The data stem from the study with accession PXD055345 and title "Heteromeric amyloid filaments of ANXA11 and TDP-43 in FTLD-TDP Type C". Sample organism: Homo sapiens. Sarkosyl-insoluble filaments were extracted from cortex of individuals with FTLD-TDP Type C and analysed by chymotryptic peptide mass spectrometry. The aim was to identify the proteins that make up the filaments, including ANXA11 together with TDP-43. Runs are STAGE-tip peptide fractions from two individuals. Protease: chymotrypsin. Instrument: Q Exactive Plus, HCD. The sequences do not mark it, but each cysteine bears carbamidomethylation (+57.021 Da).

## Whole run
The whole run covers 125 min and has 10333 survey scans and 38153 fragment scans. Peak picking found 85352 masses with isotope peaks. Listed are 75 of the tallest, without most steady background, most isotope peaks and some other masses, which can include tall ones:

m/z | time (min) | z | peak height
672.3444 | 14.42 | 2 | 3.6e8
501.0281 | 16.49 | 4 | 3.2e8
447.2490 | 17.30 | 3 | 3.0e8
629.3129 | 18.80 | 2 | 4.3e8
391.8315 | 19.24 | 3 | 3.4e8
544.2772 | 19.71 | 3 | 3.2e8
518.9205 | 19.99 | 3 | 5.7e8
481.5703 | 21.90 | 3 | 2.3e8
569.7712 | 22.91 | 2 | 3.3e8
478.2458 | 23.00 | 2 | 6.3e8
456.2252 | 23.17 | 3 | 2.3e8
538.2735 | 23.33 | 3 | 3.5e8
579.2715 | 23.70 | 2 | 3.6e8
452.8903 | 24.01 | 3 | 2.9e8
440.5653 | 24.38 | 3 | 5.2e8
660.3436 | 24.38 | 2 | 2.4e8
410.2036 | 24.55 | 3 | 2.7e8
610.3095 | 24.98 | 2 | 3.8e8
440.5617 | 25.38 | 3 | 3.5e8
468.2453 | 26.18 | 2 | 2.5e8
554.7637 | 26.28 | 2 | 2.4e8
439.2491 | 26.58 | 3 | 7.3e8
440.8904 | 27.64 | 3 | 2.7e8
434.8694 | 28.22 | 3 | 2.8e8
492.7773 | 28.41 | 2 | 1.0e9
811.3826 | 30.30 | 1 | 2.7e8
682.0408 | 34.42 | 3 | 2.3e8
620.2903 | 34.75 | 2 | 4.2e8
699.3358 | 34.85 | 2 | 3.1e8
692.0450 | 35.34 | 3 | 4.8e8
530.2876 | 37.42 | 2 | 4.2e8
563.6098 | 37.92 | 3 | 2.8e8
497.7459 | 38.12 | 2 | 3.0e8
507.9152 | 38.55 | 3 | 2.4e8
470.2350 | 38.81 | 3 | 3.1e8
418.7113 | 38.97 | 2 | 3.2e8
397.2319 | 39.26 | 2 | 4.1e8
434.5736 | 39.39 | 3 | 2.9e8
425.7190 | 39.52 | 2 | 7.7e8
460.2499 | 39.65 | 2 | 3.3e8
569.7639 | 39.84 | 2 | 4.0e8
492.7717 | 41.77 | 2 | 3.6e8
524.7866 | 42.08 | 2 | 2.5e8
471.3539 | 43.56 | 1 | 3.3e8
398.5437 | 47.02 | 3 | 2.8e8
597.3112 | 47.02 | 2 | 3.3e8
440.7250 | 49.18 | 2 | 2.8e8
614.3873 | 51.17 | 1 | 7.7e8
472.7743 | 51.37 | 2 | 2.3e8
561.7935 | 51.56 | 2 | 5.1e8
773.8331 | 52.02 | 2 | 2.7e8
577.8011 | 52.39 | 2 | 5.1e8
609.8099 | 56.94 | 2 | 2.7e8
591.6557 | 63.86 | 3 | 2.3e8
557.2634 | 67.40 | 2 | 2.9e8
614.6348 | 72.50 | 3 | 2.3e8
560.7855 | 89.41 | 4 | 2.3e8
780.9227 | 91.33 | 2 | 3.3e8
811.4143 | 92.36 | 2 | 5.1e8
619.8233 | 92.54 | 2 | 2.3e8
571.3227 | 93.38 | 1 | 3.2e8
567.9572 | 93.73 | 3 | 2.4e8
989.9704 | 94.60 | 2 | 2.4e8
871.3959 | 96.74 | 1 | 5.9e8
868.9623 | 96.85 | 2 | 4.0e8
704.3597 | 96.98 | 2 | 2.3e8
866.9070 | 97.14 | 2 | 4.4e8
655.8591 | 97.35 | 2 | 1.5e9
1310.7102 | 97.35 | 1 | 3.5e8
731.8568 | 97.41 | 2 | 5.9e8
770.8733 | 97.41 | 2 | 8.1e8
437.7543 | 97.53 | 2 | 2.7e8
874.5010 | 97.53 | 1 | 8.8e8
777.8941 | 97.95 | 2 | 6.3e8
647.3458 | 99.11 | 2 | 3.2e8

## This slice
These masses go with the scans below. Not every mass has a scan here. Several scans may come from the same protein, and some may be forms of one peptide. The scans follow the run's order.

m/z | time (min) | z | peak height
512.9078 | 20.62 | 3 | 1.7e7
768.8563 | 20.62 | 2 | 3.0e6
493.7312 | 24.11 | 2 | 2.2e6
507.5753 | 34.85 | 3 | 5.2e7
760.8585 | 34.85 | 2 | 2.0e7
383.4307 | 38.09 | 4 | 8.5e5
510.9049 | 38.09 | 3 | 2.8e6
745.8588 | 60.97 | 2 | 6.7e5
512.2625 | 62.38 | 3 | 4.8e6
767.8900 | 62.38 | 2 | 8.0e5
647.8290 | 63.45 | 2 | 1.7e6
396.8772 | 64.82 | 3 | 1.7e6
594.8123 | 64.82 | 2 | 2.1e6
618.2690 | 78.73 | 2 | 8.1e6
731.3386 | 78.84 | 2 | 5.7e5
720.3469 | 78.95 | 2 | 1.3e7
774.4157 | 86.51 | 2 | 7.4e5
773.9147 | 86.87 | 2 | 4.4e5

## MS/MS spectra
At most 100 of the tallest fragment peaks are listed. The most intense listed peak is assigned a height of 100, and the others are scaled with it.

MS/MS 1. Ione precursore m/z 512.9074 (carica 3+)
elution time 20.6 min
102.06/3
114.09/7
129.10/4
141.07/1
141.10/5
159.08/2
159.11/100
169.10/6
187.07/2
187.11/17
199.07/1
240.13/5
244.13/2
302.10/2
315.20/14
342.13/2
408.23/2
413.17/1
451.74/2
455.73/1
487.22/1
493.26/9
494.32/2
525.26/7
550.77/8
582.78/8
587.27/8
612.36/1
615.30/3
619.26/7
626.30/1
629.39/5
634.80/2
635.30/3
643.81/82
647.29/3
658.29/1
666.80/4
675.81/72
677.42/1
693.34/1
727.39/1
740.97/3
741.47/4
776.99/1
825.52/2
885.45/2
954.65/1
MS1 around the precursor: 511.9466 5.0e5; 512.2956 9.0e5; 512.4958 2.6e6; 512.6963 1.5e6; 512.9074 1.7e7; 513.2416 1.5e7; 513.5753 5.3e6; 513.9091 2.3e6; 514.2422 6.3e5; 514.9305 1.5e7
Fragment matches:
* 629.39 = y5
* 315.20 = y5 2+
* 408.23 = y7 2+ +AD
* 451.74 = y8 2+ +S
* 525.26 = y9 2+ +M(ox)
* 582.78 = y10 2+ +D
* 647.29 = y11 2+ +E
* 675.81 = y12 2+ +G
* 187.11 = b2 +SV
* 244.13 = b3 +G
* 114.09 = y1-H2O
* 612.36 = y5-NH3
* 727.39 = y6-NH3
* 885.45 = y8-NH3
* 493.26 = y9-CH4SO 2+
* 550.77 = y10-CH4SO 2+
* 615.30 = y11-CH4SO 2+
* 643.81 = y12-CH4SO 2+
* 666.80 = y12-H2O 2+
* 169.10 = b2-H2O
* 159.11 = a2
* 141.07 = internal-SA-H2O
* 159.08 = internal-SA
* 187.07 = internal-GE
* 302.10 = internal-GED
* 102.06 = imm. E
Candidate: SVGEDM(ox)SADGRRQL
Est. probability: 0.99
From: Phosphatidylserine lipase ABHD16A (ABHD16A, O95870)

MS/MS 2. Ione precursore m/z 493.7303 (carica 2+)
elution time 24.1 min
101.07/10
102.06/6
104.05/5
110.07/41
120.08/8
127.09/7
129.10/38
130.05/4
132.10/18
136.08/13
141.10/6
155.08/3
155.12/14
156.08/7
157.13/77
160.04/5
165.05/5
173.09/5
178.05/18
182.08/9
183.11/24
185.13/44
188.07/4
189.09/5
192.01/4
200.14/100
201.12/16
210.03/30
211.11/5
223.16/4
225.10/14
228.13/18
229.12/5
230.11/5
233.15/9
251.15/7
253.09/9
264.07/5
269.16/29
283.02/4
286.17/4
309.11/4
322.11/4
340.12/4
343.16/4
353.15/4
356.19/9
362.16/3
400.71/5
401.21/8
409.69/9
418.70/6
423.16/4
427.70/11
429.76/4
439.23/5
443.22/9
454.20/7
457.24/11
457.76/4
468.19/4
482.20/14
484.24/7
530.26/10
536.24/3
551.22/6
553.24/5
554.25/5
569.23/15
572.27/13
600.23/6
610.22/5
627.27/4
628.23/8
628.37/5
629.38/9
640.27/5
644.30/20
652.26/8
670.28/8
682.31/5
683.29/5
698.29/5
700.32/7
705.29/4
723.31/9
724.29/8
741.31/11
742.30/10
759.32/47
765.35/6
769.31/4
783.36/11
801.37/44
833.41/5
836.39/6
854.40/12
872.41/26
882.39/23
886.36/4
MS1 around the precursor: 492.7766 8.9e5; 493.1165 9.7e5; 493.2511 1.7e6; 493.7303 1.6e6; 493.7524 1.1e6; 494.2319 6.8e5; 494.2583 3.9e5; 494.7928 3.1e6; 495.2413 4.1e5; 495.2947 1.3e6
Fragment matches:
* 132.10 = y1 +L
* 269.16 = y2 +H
* 356.19 = y3 +S
* 443.22 = y4 +S
* 530.26 = y5 +S
* 644.30 = y6 +N
* 759.32 = y7 +D
* 872.41 = y8 +L
* 228.13 = b2 +NL
* 343.16 = b3 +D
* 251.15 = y2-H2O
* 627.27 = y6-NH3
* 741.31 = y7-H2O
* 742.30 = y7-NH3
* 854.40 = y8-H2O
* 427.70 = y8-H2O 2+
* 211.11 = b2-NH3
* 200.14 = a2
* 110.07 = imm. H
Candidate: NLDNSSSHL
Est. probability: 0.99
From: FSD1-like protein (FSD1L, Q9BXM9)

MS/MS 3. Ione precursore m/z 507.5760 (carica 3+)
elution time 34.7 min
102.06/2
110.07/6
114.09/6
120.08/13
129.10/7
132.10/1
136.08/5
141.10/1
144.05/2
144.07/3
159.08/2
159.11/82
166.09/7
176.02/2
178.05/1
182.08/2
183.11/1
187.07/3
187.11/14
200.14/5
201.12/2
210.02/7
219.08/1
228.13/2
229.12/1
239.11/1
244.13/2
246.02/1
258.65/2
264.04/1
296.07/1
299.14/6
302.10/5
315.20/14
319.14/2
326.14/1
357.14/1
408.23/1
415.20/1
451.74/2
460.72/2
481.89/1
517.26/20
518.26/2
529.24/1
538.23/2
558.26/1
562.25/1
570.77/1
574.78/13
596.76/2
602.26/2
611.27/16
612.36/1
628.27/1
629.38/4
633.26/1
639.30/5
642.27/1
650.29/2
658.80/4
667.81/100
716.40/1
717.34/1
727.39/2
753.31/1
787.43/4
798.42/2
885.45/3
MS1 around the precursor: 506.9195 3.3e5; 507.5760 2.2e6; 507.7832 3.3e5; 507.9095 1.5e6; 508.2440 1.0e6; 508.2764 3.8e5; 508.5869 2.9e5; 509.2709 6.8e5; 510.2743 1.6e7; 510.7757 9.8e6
Compared with scan 1, the neutral mass is about 15.99 Da lighter. Recurring here: scan 1's b2, b3, y5, y5 2+, y7 2+ and y8 2+. Shifted by that mass, divided by the ion's charge: scan 1's y9 2+ to 517.26, y10 2+ to 574.78, y11 2+ to 639.30, y12 2+ to 667.81.
Fragment matches:
* 132.10 = y1 +L
* 629.38 = y5
* 315.20 = y5 2+
* 408.23 = y7 2+ +AD
* 451.74 = y8 2+ +S
* 517.26 = y9 2+ +M
* 574.78 = y10 2+ +D
* 639.30 = y11 2+ +E
* 667.81 = y12 2+ +G
* 717.34 = y13 2+ +V
* 187.11 = b2 +SV
* 244.13 = b3 +G
* 114.09 = y1-H2O
* 612.36 = y5-NH3
* 727.39 = y6-NH3
* 798.42 = y7-NH3
* 885.45 = y8-NH3
* 658.80 = y12-H2O 2+
* 159.11 = a2
* 159.08 = internal-SA
* 187.07 = internal-GE
* 219.08 = internal-MS
* 302.10 = internal-GED
* 102.06 = imm. E
Candidate: SVGEDMSADGRRQL
Est. probability: 0.99
From: Phosphatidylserine lipase ABHD16A (ABHD16A, O95870)

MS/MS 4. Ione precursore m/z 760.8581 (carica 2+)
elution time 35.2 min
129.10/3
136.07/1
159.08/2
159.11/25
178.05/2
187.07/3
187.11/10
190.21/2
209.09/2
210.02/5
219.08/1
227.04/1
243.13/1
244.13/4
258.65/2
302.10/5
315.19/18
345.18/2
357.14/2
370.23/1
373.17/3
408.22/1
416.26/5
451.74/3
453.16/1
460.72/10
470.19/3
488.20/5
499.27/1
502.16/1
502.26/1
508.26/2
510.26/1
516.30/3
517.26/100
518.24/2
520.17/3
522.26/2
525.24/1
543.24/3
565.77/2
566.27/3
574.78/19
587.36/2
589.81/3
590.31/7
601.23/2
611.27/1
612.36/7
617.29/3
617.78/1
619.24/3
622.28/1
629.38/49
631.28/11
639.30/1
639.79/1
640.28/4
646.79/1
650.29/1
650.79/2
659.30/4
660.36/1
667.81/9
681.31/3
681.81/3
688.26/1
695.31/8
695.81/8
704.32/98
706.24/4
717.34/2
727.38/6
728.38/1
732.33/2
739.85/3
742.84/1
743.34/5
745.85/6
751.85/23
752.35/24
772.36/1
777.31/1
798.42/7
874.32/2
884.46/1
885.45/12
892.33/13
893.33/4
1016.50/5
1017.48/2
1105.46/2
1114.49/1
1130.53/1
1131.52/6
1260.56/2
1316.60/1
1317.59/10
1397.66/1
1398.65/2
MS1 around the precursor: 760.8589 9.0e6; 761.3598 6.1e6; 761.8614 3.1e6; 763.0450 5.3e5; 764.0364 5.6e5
The same neutral mass as scan 3, in a different charge state. Recurring here: that scan's y5, y7 2+, y8 2+, y9 2+, y10 2+, y11 2+, y12 2+ and y13 2+.
Fragment matches:
* 416.26 = y3 +RQL
* 629.38 = y5 +GR
* 408.22 = y7 2+ +AD
* 451.74 = y8 2+ +S
* 517.26 = y9 2+ +M
* 574.78 = y10 2+ +D
* 639.30 = y11 2+ +E
* 667.81 = y12 2+ +G
* 717.34 = y13 2+ +V
* 187.11 = b2 +SV
* 244.13 = b3 +G
* 373.17 = b4 +E
* 488.20 = b5 +D
* 619.24 = b6 +M
* 777.31 = b8 +SA
* 892.33 = b9 +D
* 1105.46 = b11 +GR
* 631.28 = b12 2+ +R
* 695.31 = b13 2+ +Q
* 243.13 = y2-NH3
* 612.36 = y5-NH3
* 727.38 = y6-NH3
* 798.42 = y7-NH3
* 884.46 = y8-H2O
* 885.45 = y8-NH3
* 1016.50 = y9-NH3
* 508.26 = y9-H2O 2+
* 1130.53 = y10-H2O
* 1131.52 = y10-NH3
* 565.77 = y10-H2O 2+
* 566.27 = y10-NH3 2+
* 1260.56 = y11-NH3
* 1316.60 = y12-H2O
* 1317.59 = y12-NH3
* 659.30 = y12-NH3 2+
* 470.19 = b5-H2O
* 601.23 = b6-H2O
* 688.26 = b7-H2O
* 874.32 = b9-H2O
* 622.28 = b12-H2O 2+
* 159.11 = a2
* 345.18 = a4
* 751.85 = parent-H2O 2+
* 752.35 = parent-NH3 2+
* 159.08 = internal-SA
* 187.07 = internal-GE
* 219.08 = internal-MS
* 302.10 = internal-GED
* 370.23 = internal-GRR
* 695.81 = b13 2+ 13C
Candidate: SVGEDMSADGRRQL
Est. probability: 0.99
From: Phosphatidylserine lipase ABHD16A (ABHD16A, O95870)

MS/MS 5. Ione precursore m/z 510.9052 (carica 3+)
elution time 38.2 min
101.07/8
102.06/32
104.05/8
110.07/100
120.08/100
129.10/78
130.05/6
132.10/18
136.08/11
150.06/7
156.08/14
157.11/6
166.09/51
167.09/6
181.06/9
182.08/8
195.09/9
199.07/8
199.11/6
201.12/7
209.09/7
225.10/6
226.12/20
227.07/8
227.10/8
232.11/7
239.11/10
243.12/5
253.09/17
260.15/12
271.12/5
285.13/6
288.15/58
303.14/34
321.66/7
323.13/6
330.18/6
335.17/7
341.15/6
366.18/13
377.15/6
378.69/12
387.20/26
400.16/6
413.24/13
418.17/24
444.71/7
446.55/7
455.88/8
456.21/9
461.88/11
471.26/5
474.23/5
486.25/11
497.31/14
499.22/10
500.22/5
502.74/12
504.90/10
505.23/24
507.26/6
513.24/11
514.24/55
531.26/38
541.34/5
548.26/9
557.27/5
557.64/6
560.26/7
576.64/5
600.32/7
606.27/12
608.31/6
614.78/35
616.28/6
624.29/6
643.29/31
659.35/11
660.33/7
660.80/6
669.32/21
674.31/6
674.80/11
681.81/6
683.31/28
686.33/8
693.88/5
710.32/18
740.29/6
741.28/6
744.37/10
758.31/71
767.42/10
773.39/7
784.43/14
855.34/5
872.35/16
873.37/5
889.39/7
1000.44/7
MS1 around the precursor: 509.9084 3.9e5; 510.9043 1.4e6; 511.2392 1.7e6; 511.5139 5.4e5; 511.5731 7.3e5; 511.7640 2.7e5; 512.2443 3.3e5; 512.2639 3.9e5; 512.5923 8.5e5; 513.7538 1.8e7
Fragment matches:
* 166.09 = y1 +F
* 303.14 = y2 +H
* 418.17 = y3 +D
* 531.26 = y4 +I
* 659.35 = y5 +K
* 330.18 = y5 2+
* 773.39 = y6 +N
* 387.20 = y6 2+
* 444.71 = y7 2+ +D
* 288.15 = b2 +RM
* 514.24 = b4 +PE
* 643.29 = b5 +E
* 758.31 = b6 +D
* 557.27 = b9 2+ +NKI
* 614.78 = b10 2+ +D
* 683.31 = b11 2+ +H
* 285.13 = y2-H2O
* 400.16 = y3-H2O
* 513.24 = y4-H2O
* 321.66 = y5-NH3 2+
* 378.69 = y6-NH3 2+
* 271.12 = b2-NH3
* 740.29 = b6-H2O
* 741.28 = b6-NH3
* 548.26 = b9-H2O 2+
* 606.27 = b10-NH3 2+
* 674.31 = b11-H2O 2+
* 674.80 = b11-NH3 2+
* 260.15 = a2
* 486.25 = a4
* 504.90 = parent-H2O 3+
* 505.23 = parent-NH3 3+
* 199.11 = internal-PE-CO
* 209.09 = internal-PE-H2O
* 225.10 = internal-DH-CO
* 227.10 = internal-PE
* 253.09 = internal-DH
* 366.18 = internal-IDH
* 471.26 = internal-DNKI
* 102.06 = imm. E
* 104.05 = imm. M
* 110.07 = imm. H
* 120.08 = imm. F
Candidate: RMPEEDNKIDHF
Est. probability: 0.99
From: FSD1-like protein (FSD1L, Q9BXM9)

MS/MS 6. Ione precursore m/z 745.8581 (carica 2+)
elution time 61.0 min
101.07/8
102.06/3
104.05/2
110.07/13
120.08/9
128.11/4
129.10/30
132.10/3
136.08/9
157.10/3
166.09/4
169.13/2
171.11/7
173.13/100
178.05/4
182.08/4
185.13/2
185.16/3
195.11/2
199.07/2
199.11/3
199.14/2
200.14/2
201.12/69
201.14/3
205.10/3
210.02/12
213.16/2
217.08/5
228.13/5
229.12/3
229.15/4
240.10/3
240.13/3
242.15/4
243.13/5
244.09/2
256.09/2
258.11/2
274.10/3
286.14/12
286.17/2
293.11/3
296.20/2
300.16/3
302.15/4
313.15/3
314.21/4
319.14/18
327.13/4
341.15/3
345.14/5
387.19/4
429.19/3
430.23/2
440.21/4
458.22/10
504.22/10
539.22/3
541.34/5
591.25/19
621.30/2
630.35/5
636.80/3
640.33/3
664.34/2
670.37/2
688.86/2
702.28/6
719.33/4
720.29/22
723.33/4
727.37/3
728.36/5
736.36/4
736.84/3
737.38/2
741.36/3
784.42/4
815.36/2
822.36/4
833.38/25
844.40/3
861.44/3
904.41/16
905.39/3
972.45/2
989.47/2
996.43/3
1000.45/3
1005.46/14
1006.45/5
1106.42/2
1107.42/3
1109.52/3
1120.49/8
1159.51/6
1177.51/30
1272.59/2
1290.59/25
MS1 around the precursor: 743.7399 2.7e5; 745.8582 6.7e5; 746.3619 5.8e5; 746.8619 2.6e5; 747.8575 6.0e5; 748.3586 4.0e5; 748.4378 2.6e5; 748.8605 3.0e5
Fragment matches:
* 182.08 = y1 +Y
* 319.14 = y2 +H
* 504.22 = y4 +GQ
* 591.25 = y5 +S
* 720.29 = y6 +E
* 833.38 = y7 +I
* 904.41 = y8 +A
* 1005.46 = y9 +T
* 1120.49 = y10 +D
* 1177.51 = y11 +G
* 1290.59 = y12 +L
* 201.12 = b2 +TV
* 314.21 = b3 +L
* 429.19 = y3-H2O
* 702.28 = y6-H2O
* 815.36 = y7-H2O
* 1159.51 = y11-H2O
* 1272.59 = y12-H2O
* 296.20 = b3-H2O
* 640.33 = b7-H2O
* 173.13 = a2
* 171.11 = internal-LG
* 185.13 = internal-AI
* 185.16 = internal-VL-CO
* 199.07 = internal-DT-H2O
* 213.16 = internal-VL
* 217.08 = internal-DT
* 243.13 = internal-IE
* 256.09 = internal-GDT-H2O
* 274.10 = internal-GDT
* 286.14 = internal-LGD
* 345.14 = internal-GDTA
* 387.19 = internal-LGDT
* 101.07 = imm. Q
* 102.06 = imm. E
* 110.07 = imm. H
* 136.08 = imm. Y
Candidate: TVLGDTAIESGQHY
Est. probability: 0.99
From: FSD1-like protein (FSD1L, Q9BXM9)

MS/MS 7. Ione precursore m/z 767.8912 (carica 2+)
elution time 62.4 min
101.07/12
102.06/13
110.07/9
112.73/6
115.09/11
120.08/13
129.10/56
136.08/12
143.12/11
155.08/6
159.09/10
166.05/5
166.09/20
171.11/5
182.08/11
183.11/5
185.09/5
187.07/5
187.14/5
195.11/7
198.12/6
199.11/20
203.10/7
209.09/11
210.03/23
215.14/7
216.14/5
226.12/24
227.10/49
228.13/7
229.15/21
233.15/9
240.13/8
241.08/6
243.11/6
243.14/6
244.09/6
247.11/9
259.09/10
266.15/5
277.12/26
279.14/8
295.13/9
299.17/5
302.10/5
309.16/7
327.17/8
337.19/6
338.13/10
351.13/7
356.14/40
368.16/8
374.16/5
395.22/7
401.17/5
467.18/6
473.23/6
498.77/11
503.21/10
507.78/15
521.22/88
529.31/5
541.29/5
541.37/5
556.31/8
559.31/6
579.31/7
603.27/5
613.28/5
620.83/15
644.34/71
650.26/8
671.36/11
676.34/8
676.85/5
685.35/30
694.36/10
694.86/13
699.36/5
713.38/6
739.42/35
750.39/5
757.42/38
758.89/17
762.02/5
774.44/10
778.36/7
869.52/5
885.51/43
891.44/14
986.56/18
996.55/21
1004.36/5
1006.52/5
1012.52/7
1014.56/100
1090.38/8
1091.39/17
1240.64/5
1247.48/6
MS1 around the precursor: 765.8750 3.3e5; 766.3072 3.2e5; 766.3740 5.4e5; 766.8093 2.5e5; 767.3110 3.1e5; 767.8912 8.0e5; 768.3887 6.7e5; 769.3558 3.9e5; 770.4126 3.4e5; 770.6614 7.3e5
Fragment matches:
* 166.09 = y1 +F
* 295.13 = y2 +E
* 521.22 = y4 +PE
* 650.26 = y5 +E
* 778.36 = y6 +K
* 891.44 = y7 +I
* 529.31 = b5
* 644.34 = b6 +D
* 757.42 = b7 +I
* 885.51 = b8 +K
* 1014.56 = b9 +E
* 507.78 = b9 2+
* 556.31 = b10 2+ +P
* 1240.64 = b11 +E
* 620.83 = b11 2+
* 685.35 = b12 2+ +E
* 277.12 = y2-H2O
* 503.21 = y4-H2O
* 155.08 = b2-H2O
* 996.55 = b9-H2O
* 498.77 = b9-H2O 2+
* 676.34 = b12-H2O 2+
* 986.56 = a9
* 758.89 = parent-H2O 2+
* 199.11 = internal-EP-CO
* 209.09 = internal-EP-H2O
* 227.10 = internal-EP
* 241.08 = internal-EE-H2O
* 259.09 = internal-EE
* 338.13 = internal-EPE-H2O
* 356.14 = internal-EPE
* 102.06 = imm. E
* 120.08 = imm. F
Candidate: ATRSLDIKEPEEF
Est. probability: 0.99
From: FSD1-like protein (FSD1L, Q9BXM9)

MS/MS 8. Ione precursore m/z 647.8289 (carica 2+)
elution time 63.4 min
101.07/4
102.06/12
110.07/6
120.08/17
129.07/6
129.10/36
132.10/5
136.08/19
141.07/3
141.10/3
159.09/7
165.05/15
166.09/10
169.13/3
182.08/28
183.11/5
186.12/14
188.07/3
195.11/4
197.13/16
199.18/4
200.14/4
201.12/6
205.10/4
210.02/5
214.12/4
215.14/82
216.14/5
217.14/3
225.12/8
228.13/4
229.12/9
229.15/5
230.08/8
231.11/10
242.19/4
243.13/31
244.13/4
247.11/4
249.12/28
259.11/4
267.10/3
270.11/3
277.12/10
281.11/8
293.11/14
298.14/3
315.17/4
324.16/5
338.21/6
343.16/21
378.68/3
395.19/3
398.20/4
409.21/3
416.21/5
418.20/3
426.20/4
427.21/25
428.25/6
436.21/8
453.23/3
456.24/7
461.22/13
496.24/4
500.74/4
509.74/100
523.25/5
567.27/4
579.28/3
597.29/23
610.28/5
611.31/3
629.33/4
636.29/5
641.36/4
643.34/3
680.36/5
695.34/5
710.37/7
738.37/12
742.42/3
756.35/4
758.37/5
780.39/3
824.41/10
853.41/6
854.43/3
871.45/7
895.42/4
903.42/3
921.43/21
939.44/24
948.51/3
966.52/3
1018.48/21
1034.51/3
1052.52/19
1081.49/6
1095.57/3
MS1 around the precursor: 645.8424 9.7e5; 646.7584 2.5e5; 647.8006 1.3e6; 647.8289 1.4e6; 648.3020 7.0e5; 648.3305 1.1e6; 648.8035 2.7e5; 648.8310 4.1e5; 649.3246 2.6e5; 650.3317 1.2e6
Fragment matches:
* 182.08 = y1 +Y
* 597.29 = y5
* 710.37 = y6 +I
* 824.41 = y7 +N
* 939.44 = y8 +D
* 1052.52 = y9 +I
* 243.13 = b2 +EI
* 293.11 = y2-H2O
* 579.28 = y5-H2O
* 921.43 = y8-H2O
* 461.22 = y8-H2O 2+
* 1034.51 = y9-H2O
* 225.12 = b2-H2O
* 338.21 = b3-H2O
* 453.23 = b4-H2O
* 680.36 = b6-H2O
* 966.52 = b9-H2O
* 1095.57 = b10-H2O
* 102.06 = a1
* 215.14 = a2
* 343.16 = internal-IDN
* 416.21 = internal-KGTE
* 456.24 = internal-IIDN
* 136.08 = imm. Y
Candidate: EIIDNIKGTEY
Est. probability: 0.99
From: FSD1-like protein (FSD1L, Q9BXM9)
Probable second peptide in the scan: EFPPEAQSKDF (2+), giving y1 166.09, b2 277.12, y2 281.11, y3 409.21, y4 496.24, y6 695.34, y9 1018.48

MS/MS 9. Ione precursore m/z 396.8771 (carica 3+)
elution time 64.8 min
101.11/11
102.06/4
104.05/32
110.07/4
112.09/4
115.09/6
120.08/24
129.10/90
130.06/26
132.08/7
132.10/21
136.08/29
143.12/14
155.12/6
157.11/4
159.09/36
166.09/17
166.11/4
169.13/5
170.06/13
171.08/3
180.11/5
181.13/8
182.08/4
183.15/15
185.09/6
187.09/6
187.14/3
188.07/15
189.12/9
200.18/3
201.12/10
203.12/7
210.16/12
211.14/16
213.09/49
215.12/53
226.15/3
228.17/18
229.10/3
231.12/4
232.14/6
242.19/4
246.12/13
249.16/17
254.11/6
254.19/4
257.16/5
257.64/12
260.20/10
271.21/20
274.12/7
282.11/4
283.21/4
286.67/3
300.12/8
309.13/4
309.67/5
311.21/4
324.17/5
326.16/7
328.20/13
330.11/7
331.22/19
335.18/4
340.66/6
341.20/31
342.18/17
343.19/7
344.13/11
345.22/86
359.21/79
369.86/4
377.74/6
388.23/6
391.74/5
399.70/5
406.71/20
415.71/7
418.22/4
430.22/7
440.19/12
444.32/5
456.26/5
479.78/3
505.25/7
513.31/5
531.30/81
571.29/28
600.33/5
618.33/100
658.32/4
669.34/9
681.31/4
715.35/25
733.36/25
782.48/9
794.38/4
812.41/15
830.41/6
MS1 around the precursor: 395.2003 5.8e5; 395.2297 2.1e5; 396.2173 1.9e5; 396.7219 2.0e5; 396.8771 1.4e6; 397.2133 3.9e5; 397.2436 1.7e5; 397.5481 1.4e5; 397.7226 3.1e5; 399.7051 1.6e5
Fragment matches:
* 132.10 = y1 +L
* 189.12 = y2 +G
* 345.22 = y3 +R
* 531.30 = y4 +W
* 618.33 = y5 +S
* 309.67 = y5 2+
* 733.36 = y6 +D
* 830.41 = y7 +P
* 415.71 = y7 2+
* 228.17 = b2 +KV
* 359.21 = b3 +M
* 180.11 = b3 2+
* 456.26 = b4 +P
* 571.29 = b5 +D
* 658.32 = b6 +S
* 328.20 = y3-NH3
* 257.64 = y4-NH3 2+
* 600.33 = y5-H2O
* 715.35 = y6-H2O
* 812.41 = y7-H2O
* 406.71 = y7-H2O 2+
* 210.16 = b2-H2O
* 211.14 = b2-NH3
* 341.20 = b3-H2O
* 342.18 = b3-NH3
* 101.11 = a1
* 200.18 = a2
* 331.22 = a3
* 185.09 = internal-PD-CO
* 203.12 = internal-VM-CO
* 213.09 = internal-PD
* 229.10 = internal-MP
* 231.12 = internal-VM
* 246.12 = internal-SW-CO
* 274.12 = internal-SW
* 282.11 = internal-PDS-H2O
* 300.12 = internal-PDS
* 343.19 = internal-WR
* 344.13 = internal-MPD
* 430.22 = internal-SWR
* 104.05 = imm. M
* 112.09 = imm. R-NH3
* 159.09 = imm. W
Candidate: KVMPDSWRGL
Est. probability: 0.99
From: Phosphatidylserine lipase ABHD16A (ABHD16A, O95870)

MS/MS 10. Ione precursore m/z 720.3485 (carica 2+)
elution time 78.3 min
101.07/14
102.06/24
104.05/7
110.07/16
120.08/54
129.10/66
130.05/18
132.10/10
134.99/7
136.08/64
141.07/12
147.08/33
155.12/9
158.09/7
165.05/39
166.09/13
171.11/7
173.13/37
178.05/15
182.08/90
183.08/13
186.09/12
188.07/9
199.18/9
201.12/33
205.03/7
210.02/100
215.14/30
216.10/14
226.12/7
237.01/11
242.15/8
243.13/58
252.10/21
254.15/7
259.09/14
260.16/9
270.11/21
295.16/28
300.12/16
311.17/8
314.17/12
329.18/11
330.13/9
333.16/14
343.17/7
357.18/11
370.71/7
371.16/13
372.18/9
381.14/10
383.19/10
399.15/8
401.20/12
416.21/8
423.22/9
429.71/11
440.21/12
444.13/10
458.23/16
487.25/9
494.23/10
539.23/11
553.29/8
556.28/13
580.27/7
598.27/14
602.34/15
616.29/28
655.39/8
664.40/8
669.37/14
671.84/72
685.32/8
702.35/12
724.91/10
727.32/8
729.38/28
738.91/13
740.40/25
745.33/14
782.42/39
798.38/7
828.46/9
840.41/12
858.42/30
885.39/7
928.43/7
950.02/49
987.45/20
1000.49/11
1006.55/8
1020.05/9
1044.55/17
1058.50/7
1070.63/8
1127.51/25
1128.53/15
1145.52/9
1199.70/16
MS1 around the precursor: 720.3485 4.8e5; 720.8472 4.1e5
Fragment matches:
* 182.08 = y1 +Y
* 295.16 = y2 +I
* 243.13 = b2 +LE
* 314.17 = b3 +A
* 401.20 = b4 +S
* 616.29 = b6 +SQ
* 729.38 = b7 +L
* 858.42 = b8 +E
* 987.45 = b9 +E
* 1058.50 = b10 +A
* 1145.52 = b11 +S
* 383.19 = b4-H2O
* 840.41 = b8-H2O
* 1127.51 = b11-H2O
* 215.14 = a2
* 311.17 = internal-SQL-H2O
* 329.18 = internal-SQL
* 330.13 = internal-EEA
* 372.18 = internal-LEE
* 416.21 = internal-SSQL
* 101.07 = imm. Q
* 102.06 = imm. E
* 136.08 = imm. Y
Candidate: LEASSQLEEASIY
Est. probability: 0.99
From: Phosphatidylserine lipase ABHD16A (ABHD16A, O95870)

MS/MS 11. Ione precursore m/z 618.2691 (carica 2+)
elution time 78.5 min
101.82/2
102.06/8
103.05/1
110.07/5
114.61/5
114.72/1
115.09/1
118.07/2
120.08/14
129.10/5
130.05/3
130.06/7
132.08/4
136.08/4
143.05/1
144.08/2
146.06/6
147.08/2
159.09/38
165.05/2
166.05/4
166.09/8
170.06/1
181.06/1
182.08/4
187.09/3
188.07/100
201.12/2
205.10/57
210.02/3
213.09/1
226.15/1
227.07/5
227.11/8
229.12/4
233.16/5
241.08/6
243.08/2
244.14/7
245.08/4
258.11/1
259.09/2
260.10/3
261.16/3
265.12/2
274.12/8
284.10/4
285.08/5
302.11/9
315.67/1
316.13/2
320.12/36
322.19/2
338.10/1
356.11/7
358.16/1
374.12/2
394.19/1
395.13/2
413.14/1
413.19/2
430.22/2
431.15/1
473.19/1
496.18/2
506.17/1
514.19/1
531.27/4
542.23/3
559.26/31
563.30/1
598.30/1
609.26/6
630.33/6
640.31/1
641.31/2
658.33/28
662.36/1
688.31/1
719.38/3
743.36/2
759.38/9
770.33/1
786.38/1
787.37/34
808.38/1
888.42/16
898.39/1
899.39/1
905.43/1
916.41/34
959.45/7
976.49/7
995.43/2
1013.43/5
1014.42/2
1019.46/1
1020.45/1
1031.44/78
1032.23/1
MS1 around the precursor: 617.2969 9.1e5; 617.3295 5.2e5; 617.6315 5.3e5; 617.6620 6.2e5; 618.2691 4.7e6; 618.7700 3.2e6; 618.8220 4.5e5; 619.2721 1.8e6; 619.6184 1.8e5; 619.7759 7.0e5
Fragment matches:
* 205.10 = y1 +W
* 320.12 = y2 +D
* 244.14 = b2 +SR
* 430.22 = b3 +W
* 559.26 = b4 +E
* 658.33 = b5 +V
* 787.37 = b6 +E
* 394.19 = b6 2+
* 916.41 = b7 +E
* 1031.44 = b8 +D
* 187.09 = y1-H2O
* 302.11 = y2-H2O
* 431.15 = y3-H2O
* 227.11 = b2-NH3
* 413.19 = b3-NH3
* 542.23 = b4-NH3
* 640.31 = b5-H2O
* 899.39 = b7-NH3
* 1013.43 = b8-H2O
* 1014.42 = b8-NH3
* 531.27 = a4
* 630.33 = a5
* 759.38 = a6
* 888.42 = a7
* 609.26 = parent-H2O 2+
* 201.12 = internal-EV-CO
* 227.07 = internal-ED-H2O
* 229.12 = internal-EV
* 241.08 = internal-EE-H2O
* 245.08 = internal-ED
* 259.09 = internal-EE
* 316.13 = internal-WE
* 356.11 = internal-EED-H2O
* 358.16 = internal-EVE
* 374.12 = internal-EED
* 473.19 = internal-VEED
* 102.06 = imm. E
* 159.09 = imm. W
Candidate: SRWEVEEDW
Est. probability: 0.99
From: Phosphatidylserine lipase ABHD16A (ABHD16A, O95870)

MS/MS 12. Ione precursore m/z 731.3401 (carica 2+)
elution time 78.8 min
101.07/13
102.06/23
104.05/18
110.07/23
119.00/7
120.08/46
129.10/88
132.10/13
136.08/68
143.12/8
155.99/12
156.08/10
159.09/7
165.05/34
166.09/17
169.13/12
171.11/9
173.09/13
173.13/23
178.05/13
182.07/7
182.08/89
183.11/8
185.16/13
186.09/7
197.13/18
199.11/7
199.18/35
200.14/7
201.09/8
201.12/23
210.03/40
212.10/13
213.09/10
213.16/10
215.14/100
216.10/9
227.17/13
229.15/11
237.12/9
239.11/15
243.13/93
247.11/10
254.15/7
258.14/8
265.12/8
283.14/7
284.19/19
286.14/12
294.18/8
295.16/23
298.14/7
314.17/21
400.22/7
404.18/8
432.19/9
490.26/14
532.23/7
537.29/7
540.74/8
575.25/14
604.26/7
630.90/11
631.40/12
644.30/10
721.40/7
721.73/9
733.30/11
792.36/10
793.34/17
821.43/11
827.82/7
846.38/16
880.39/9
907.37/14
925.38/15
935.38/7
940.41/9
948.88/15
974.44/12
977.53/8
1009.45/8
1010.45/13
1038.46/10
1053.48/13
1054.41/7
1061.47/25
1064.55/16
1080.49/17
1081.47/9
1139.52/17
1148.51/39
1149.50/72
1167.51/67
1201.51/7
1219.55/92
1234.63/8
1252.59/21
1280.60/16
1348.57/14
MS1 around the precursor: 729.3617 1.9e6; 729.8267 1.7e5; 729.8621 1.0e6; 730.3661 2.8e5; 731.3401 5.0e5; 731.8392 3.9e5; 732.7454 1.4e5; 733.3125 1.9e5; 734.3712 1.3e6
Against scan 10, this peptide measures about 21.98 Da heavier. The peaks in common include that scan's b2, b3, y1 and y2. Moved by the same mass: scan 10's b9 to 1009.45, b10 to 1080.49, b11 to 1167.51.
Fragment matches:
* 182.08 = y1 +Y
* 295.16 = y2 +I
* 604.26 = y5 +E(na)AS
* 733.30 = y6 +E
* 846.38 = y7 +L
* 974.44 = y8 +Q
* 1061.47 = y9 +S
* 1148.51 = y10 +S
* 1219.55 = y11 +A
* 1348.57 = y12 +E
* 243.13 = b2 +LE
* 314.17 = b3 +A
* 1009.45 = b9
* 1080.49 = b10 +A
* 1167.51 = b11 +S
* 1280.60 = b12 +I
* 1149.50 = b11-H2O
* 215.14 = a2
* 1139.52 = a11
* 173.09 = internal-EA-CO
* 173.13 = internal-SI-CO
* 183.11 = internal-SI-H2O
* 201.09 = internal-EA
* 201.12 = internal-SI
* 216.10 = internal-SQ
* 101.07 = imm. Q
* 102.06 = imm. E
* 136.08 = imm. Y
Candidate: LEASSQLEEASIY, carrying a sodium ion in place of a proton (+21.982 Da) at an undetermined site
Est. probability: 0.90
From: Phosphatidylserine lipase ABHD16A (ABHD16A, O95870)

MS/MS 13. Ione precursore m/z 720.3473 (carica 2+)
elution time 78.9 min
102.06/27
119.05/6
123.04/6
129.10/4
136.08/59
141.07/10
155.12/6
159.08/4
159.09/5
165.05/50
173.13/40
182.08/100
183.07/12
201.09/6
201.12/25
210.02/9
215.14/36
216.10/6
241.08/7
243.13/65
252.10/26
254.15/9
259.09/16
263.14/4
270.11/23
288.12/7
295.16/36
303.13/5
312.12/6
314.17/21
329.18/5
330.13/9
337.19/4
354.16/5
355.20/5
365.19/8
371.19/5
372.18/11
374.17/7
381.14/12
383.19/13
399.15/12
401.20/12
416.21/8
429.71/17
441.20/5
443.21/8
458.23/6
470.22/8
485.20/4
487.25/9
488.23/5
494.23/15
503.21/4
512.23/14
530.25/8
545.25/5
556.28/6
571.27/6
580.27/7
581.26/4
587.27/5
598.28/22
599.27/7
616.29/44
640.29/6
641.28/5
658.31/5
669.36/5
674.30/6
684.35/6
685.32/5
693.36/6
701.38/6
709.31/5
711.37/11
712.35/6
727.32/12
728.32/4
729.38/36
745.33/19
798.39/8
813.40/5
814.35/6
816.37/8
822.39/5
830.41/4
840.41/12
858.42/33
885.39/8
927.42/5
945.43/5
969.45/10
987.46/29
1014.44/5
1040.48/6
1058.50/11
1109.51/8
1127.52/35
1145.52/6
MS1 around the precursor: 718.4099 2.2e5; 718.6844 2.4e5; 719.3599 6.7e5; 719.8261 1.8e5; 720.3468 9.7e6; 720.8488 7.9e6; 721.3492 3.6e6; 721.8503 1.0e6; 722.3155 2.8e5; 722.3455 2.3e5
The same precursor as scan 10. Recurring here: scan 10's b6, b7, b8, b9, b10, b11, y1 and y2.
Fragment matches:
* 182.08 = y1 +Y
* 295.16 = y2 +I
* 243.13 = b2 +LE
* 314.17 = b3 +A
* 401.20 = b4 +S
* 488.23 = b5 +S
* 616.29 = b6 +Q
* 729.38 = b7 +L
* 858.42 = b8 +E
* 987.46 = b9 +E
* 1058.50 = b10 +A
* 1145.52 = b11 +S
* 383.19 = b4-H2O
* 470.22 = b5-H2O
* 598.28 = b6-H2O
* 711.37 = b7-H2O
* 712.35 = b7-NH3
* 840.41 = b8-H2O
* 969.45 = b9-H2O
* 1127.52 = b11-H2O
* 215.14 = a2
* 701.38 = a7
* 141.07 = internal-AS-H2O
* 159.08 = internal-AS
* 173.13 = internal-SI-CO
* 183.07 = internal-EA-H2O
* 201.09 = internal-EA
* 201.12 = internal-SI
* 216.10 = internal-SQ
* 241.08 = internal-EE-H2O
* 259.09 = internal-EE
* 270.11 = internal-EAS-H2O
* 288.12 = internal-EAS
* 303.13 = internal-SSQ
* 312.12 = internal-EEA-H2O
* 329.18 = internal-SQL
* 330.13 = internal-EEA
* 354.16 = internal-LEE-H2O
* 371.19 = internal-QLE
* 372.18 = internal-LEE
* 374.17 = internal-ASSQ
* 416.21 = internal-SSQL
* 443.21 = internal-LEEA
* 458.23 = internal-SQLE
* 102.06 = imm. E
* 136.08 = imm. Y
Candidate: LEASSQLEEASIY
Est. probability: 0.99
From: Phosphatidylserine lipase ABHD16A (ABHD16A, O95870)

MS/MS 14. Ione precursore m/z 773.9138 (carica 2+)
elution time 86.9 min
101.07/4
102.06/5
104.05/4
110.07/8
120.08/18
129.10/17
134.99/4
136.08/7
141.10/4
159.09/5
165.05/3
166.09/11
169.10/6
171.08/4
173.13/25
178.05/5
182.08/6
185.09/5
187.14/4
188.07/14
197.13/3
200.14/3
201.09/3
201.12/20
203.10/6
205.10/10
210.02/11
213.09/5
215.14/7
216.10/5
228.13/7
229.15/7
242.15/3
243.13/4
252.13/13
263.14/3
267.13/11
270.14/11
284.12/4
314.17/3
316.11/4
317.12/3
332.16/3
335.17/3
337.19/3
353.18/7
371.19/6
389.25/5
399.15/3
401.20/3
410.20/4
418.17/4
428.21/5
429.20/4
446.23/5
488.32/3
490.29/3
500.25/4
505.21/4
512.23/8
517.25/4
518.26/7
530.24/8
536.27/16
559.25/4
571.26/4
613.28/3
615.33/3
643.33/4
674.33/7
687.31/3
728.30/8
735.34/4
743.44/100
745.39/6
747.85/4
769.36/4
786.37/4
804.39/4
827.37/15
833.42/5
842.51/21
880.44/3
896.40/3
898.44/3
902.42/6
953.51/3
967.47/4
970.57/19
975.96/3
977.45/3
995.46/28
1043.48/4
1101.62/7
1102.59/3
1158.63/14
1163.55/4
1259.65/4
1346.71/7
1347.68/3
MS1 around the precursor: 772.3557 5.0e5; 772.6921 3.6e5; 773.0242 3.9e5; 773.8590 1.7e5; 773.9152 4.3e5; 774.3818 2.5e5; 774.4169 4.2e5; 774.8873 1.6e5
Fragment matches:
* 389.25 = y3 +RTL
* 488.32 = y4 +V
* 743.44 = y7 +PSA
* 842.51 = y8 +V
* 970.57 = y9 +Q
* 1101.62 = y10 +M
* 1158.63 = y11 +G
* 1259.65 = y12 +T
* 1346.71 = y13 +S
* 201.12 = b2 +SL
* 446.23 = b5 +STG
* 804.39 = b8 +MQV
* 215.14 = y2-H2O
* 270.14 = b3-H2O
* 371.19 = b4-H2O
* 428.21 = b5-H2O
* 559.25 = b6-H2O
* 687.31 = b7-H2O
* 786.37 = b8-H2O
* 173.13 = a2
* 418.17 = internal-TGMQ
* 101.07 = imm. Q
* 104.05 = imm. M
Candidate: SLSTGMQVPSAVRTL
Est. probability: 0.99
From: FSD1-like protein (FSD1L, Q9BXM9)

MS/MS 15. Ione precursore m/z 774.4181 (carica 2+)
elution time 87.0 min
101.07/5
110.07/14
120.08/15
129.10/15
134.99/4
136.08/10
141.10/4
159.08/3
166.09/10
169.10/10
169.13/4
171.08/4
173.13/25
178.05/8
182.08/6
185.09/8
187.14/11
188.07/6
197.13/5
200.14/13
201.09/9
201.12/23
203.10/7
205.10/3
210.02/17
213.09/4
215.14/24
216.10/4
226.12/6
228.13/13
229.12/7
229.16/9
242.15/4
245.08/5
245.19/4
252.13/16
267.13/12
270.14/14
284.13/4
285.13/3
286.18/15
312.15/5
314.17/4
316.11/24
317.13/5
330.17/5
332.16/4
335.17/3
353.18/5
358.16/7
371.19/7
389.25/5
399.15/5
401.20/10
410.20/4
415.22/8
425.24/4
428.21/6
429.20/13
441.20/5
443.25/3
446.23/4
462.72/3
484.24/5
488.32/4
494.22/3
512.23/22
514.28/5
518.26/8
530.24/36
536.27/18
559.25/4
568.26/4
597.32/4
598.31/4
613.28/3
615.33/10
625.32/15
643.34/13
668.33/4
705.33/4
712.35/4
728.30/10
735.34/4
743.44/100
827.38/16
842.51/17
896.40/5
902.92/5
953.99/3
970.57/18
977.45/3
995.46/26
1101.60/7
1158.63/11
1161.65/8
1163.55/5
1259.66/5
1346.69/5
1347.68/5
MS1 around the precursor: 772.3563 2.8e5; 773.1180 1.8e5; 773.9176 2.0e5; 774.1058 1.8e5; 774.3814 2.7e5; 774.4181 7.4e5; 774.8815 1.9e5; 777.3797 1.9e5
Fragment matches:
* 389.25 = y3 +RTL
* 488.32 = y4 +V
* 743.44 = y7 +PSA
* 842.51 = y8 +V
* 970.57 = y9 +Q
* 1101.60 = y10 +M
* 1158.63 = y11 +G
* 1259.66 = y12 +T
* 1346.69 = y13 +S
* 201.12 = b2 +SL
* 446.23 = b5 +STG
* 705.33 = b7 +MQ
* 215.14 = y2-H2O
* 270.14 = b3-H2O
* 371.19 = b4-H2O
* 428.21 = b5-H2O
* 559.25 = b6-H2O
* 173.13 = a2
* 317.13 = internal-GMQ
* 101.07 = imm. Q
Candidate: SLSTGMQVPSAVRTL picked at isotope +1
Est. probability: 0.99
From: FSD1-like protein (FSD1L, Q9BXM9)

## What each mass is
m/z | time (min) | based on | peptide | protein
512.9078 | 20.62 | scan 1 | SVGEDM(ox)SADGRRQL | ABHD16A
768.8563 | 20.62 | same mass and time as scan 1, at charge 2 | SVGEDM(ox)SADGRRQL | ABHD16A
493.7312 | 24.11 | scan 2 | NLDNSSSHL | FSD1L
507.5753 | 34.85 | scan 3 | SVGEDMSADGRRQL | ABHD16A
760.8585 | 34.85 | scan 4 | SVGEDMSADGRRQL | ABHD16A
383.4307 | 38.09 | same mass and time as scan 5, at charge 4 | RMPEEDNKIDHF | FSD1L
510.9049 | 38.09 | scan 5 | RMPEEDNKIDHF | FSD1L
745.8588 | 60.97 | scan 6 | TVLGDTAIESGQHY | FSD1L
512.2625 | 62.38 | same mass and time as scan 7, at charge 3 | ATRSLDIKEPEEF | FSD1L
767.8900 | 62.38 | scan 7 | ATRSLDIKEPEEF | FSD1L
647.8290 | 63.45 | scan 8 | EIIDNIKGTEY | FSD1L
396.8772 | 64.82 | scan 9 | KVMPDSWRGL | ABHD16A
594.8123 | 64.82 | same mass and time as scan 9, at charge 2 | KVMPDSWRGL | ABHD16A
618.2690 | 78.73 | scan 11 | SRWEVEEDW | ABHD16A
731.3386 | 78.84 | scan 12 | LEASSQLEEASIY with a sodium ion in place of a proton (+21.982 Da) (unlocalised) | ABHD16A
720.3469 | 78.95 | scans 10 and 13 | LEASSQLEEASIY | ABHD16A
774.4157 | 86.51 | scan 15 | SLSTGMQVPSAVRTL picked at isotope +1 | FSD1L
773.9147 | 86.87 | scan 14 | SLSTGMQVPSAVRTL | FSD1L

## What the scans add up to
- Scans 1, 3, 4, 9, 10, 11, 12 and 13: 4 peptides of Phosphatidylserine lipase ABHD16A (ABHD16A, O95870). These scans cover residues 389-398, 474-495 and 514-527 of its 558 residues.
- Scans 2, 5, 6, 7, 8, 14 and 15: 6 peptides of FSD1-like protein (FSD1L, Q9BXM9). These scans cover residues 133-145, 219-230, 252-262, 303-311, 373-386 and 496-510 of its 530 residues.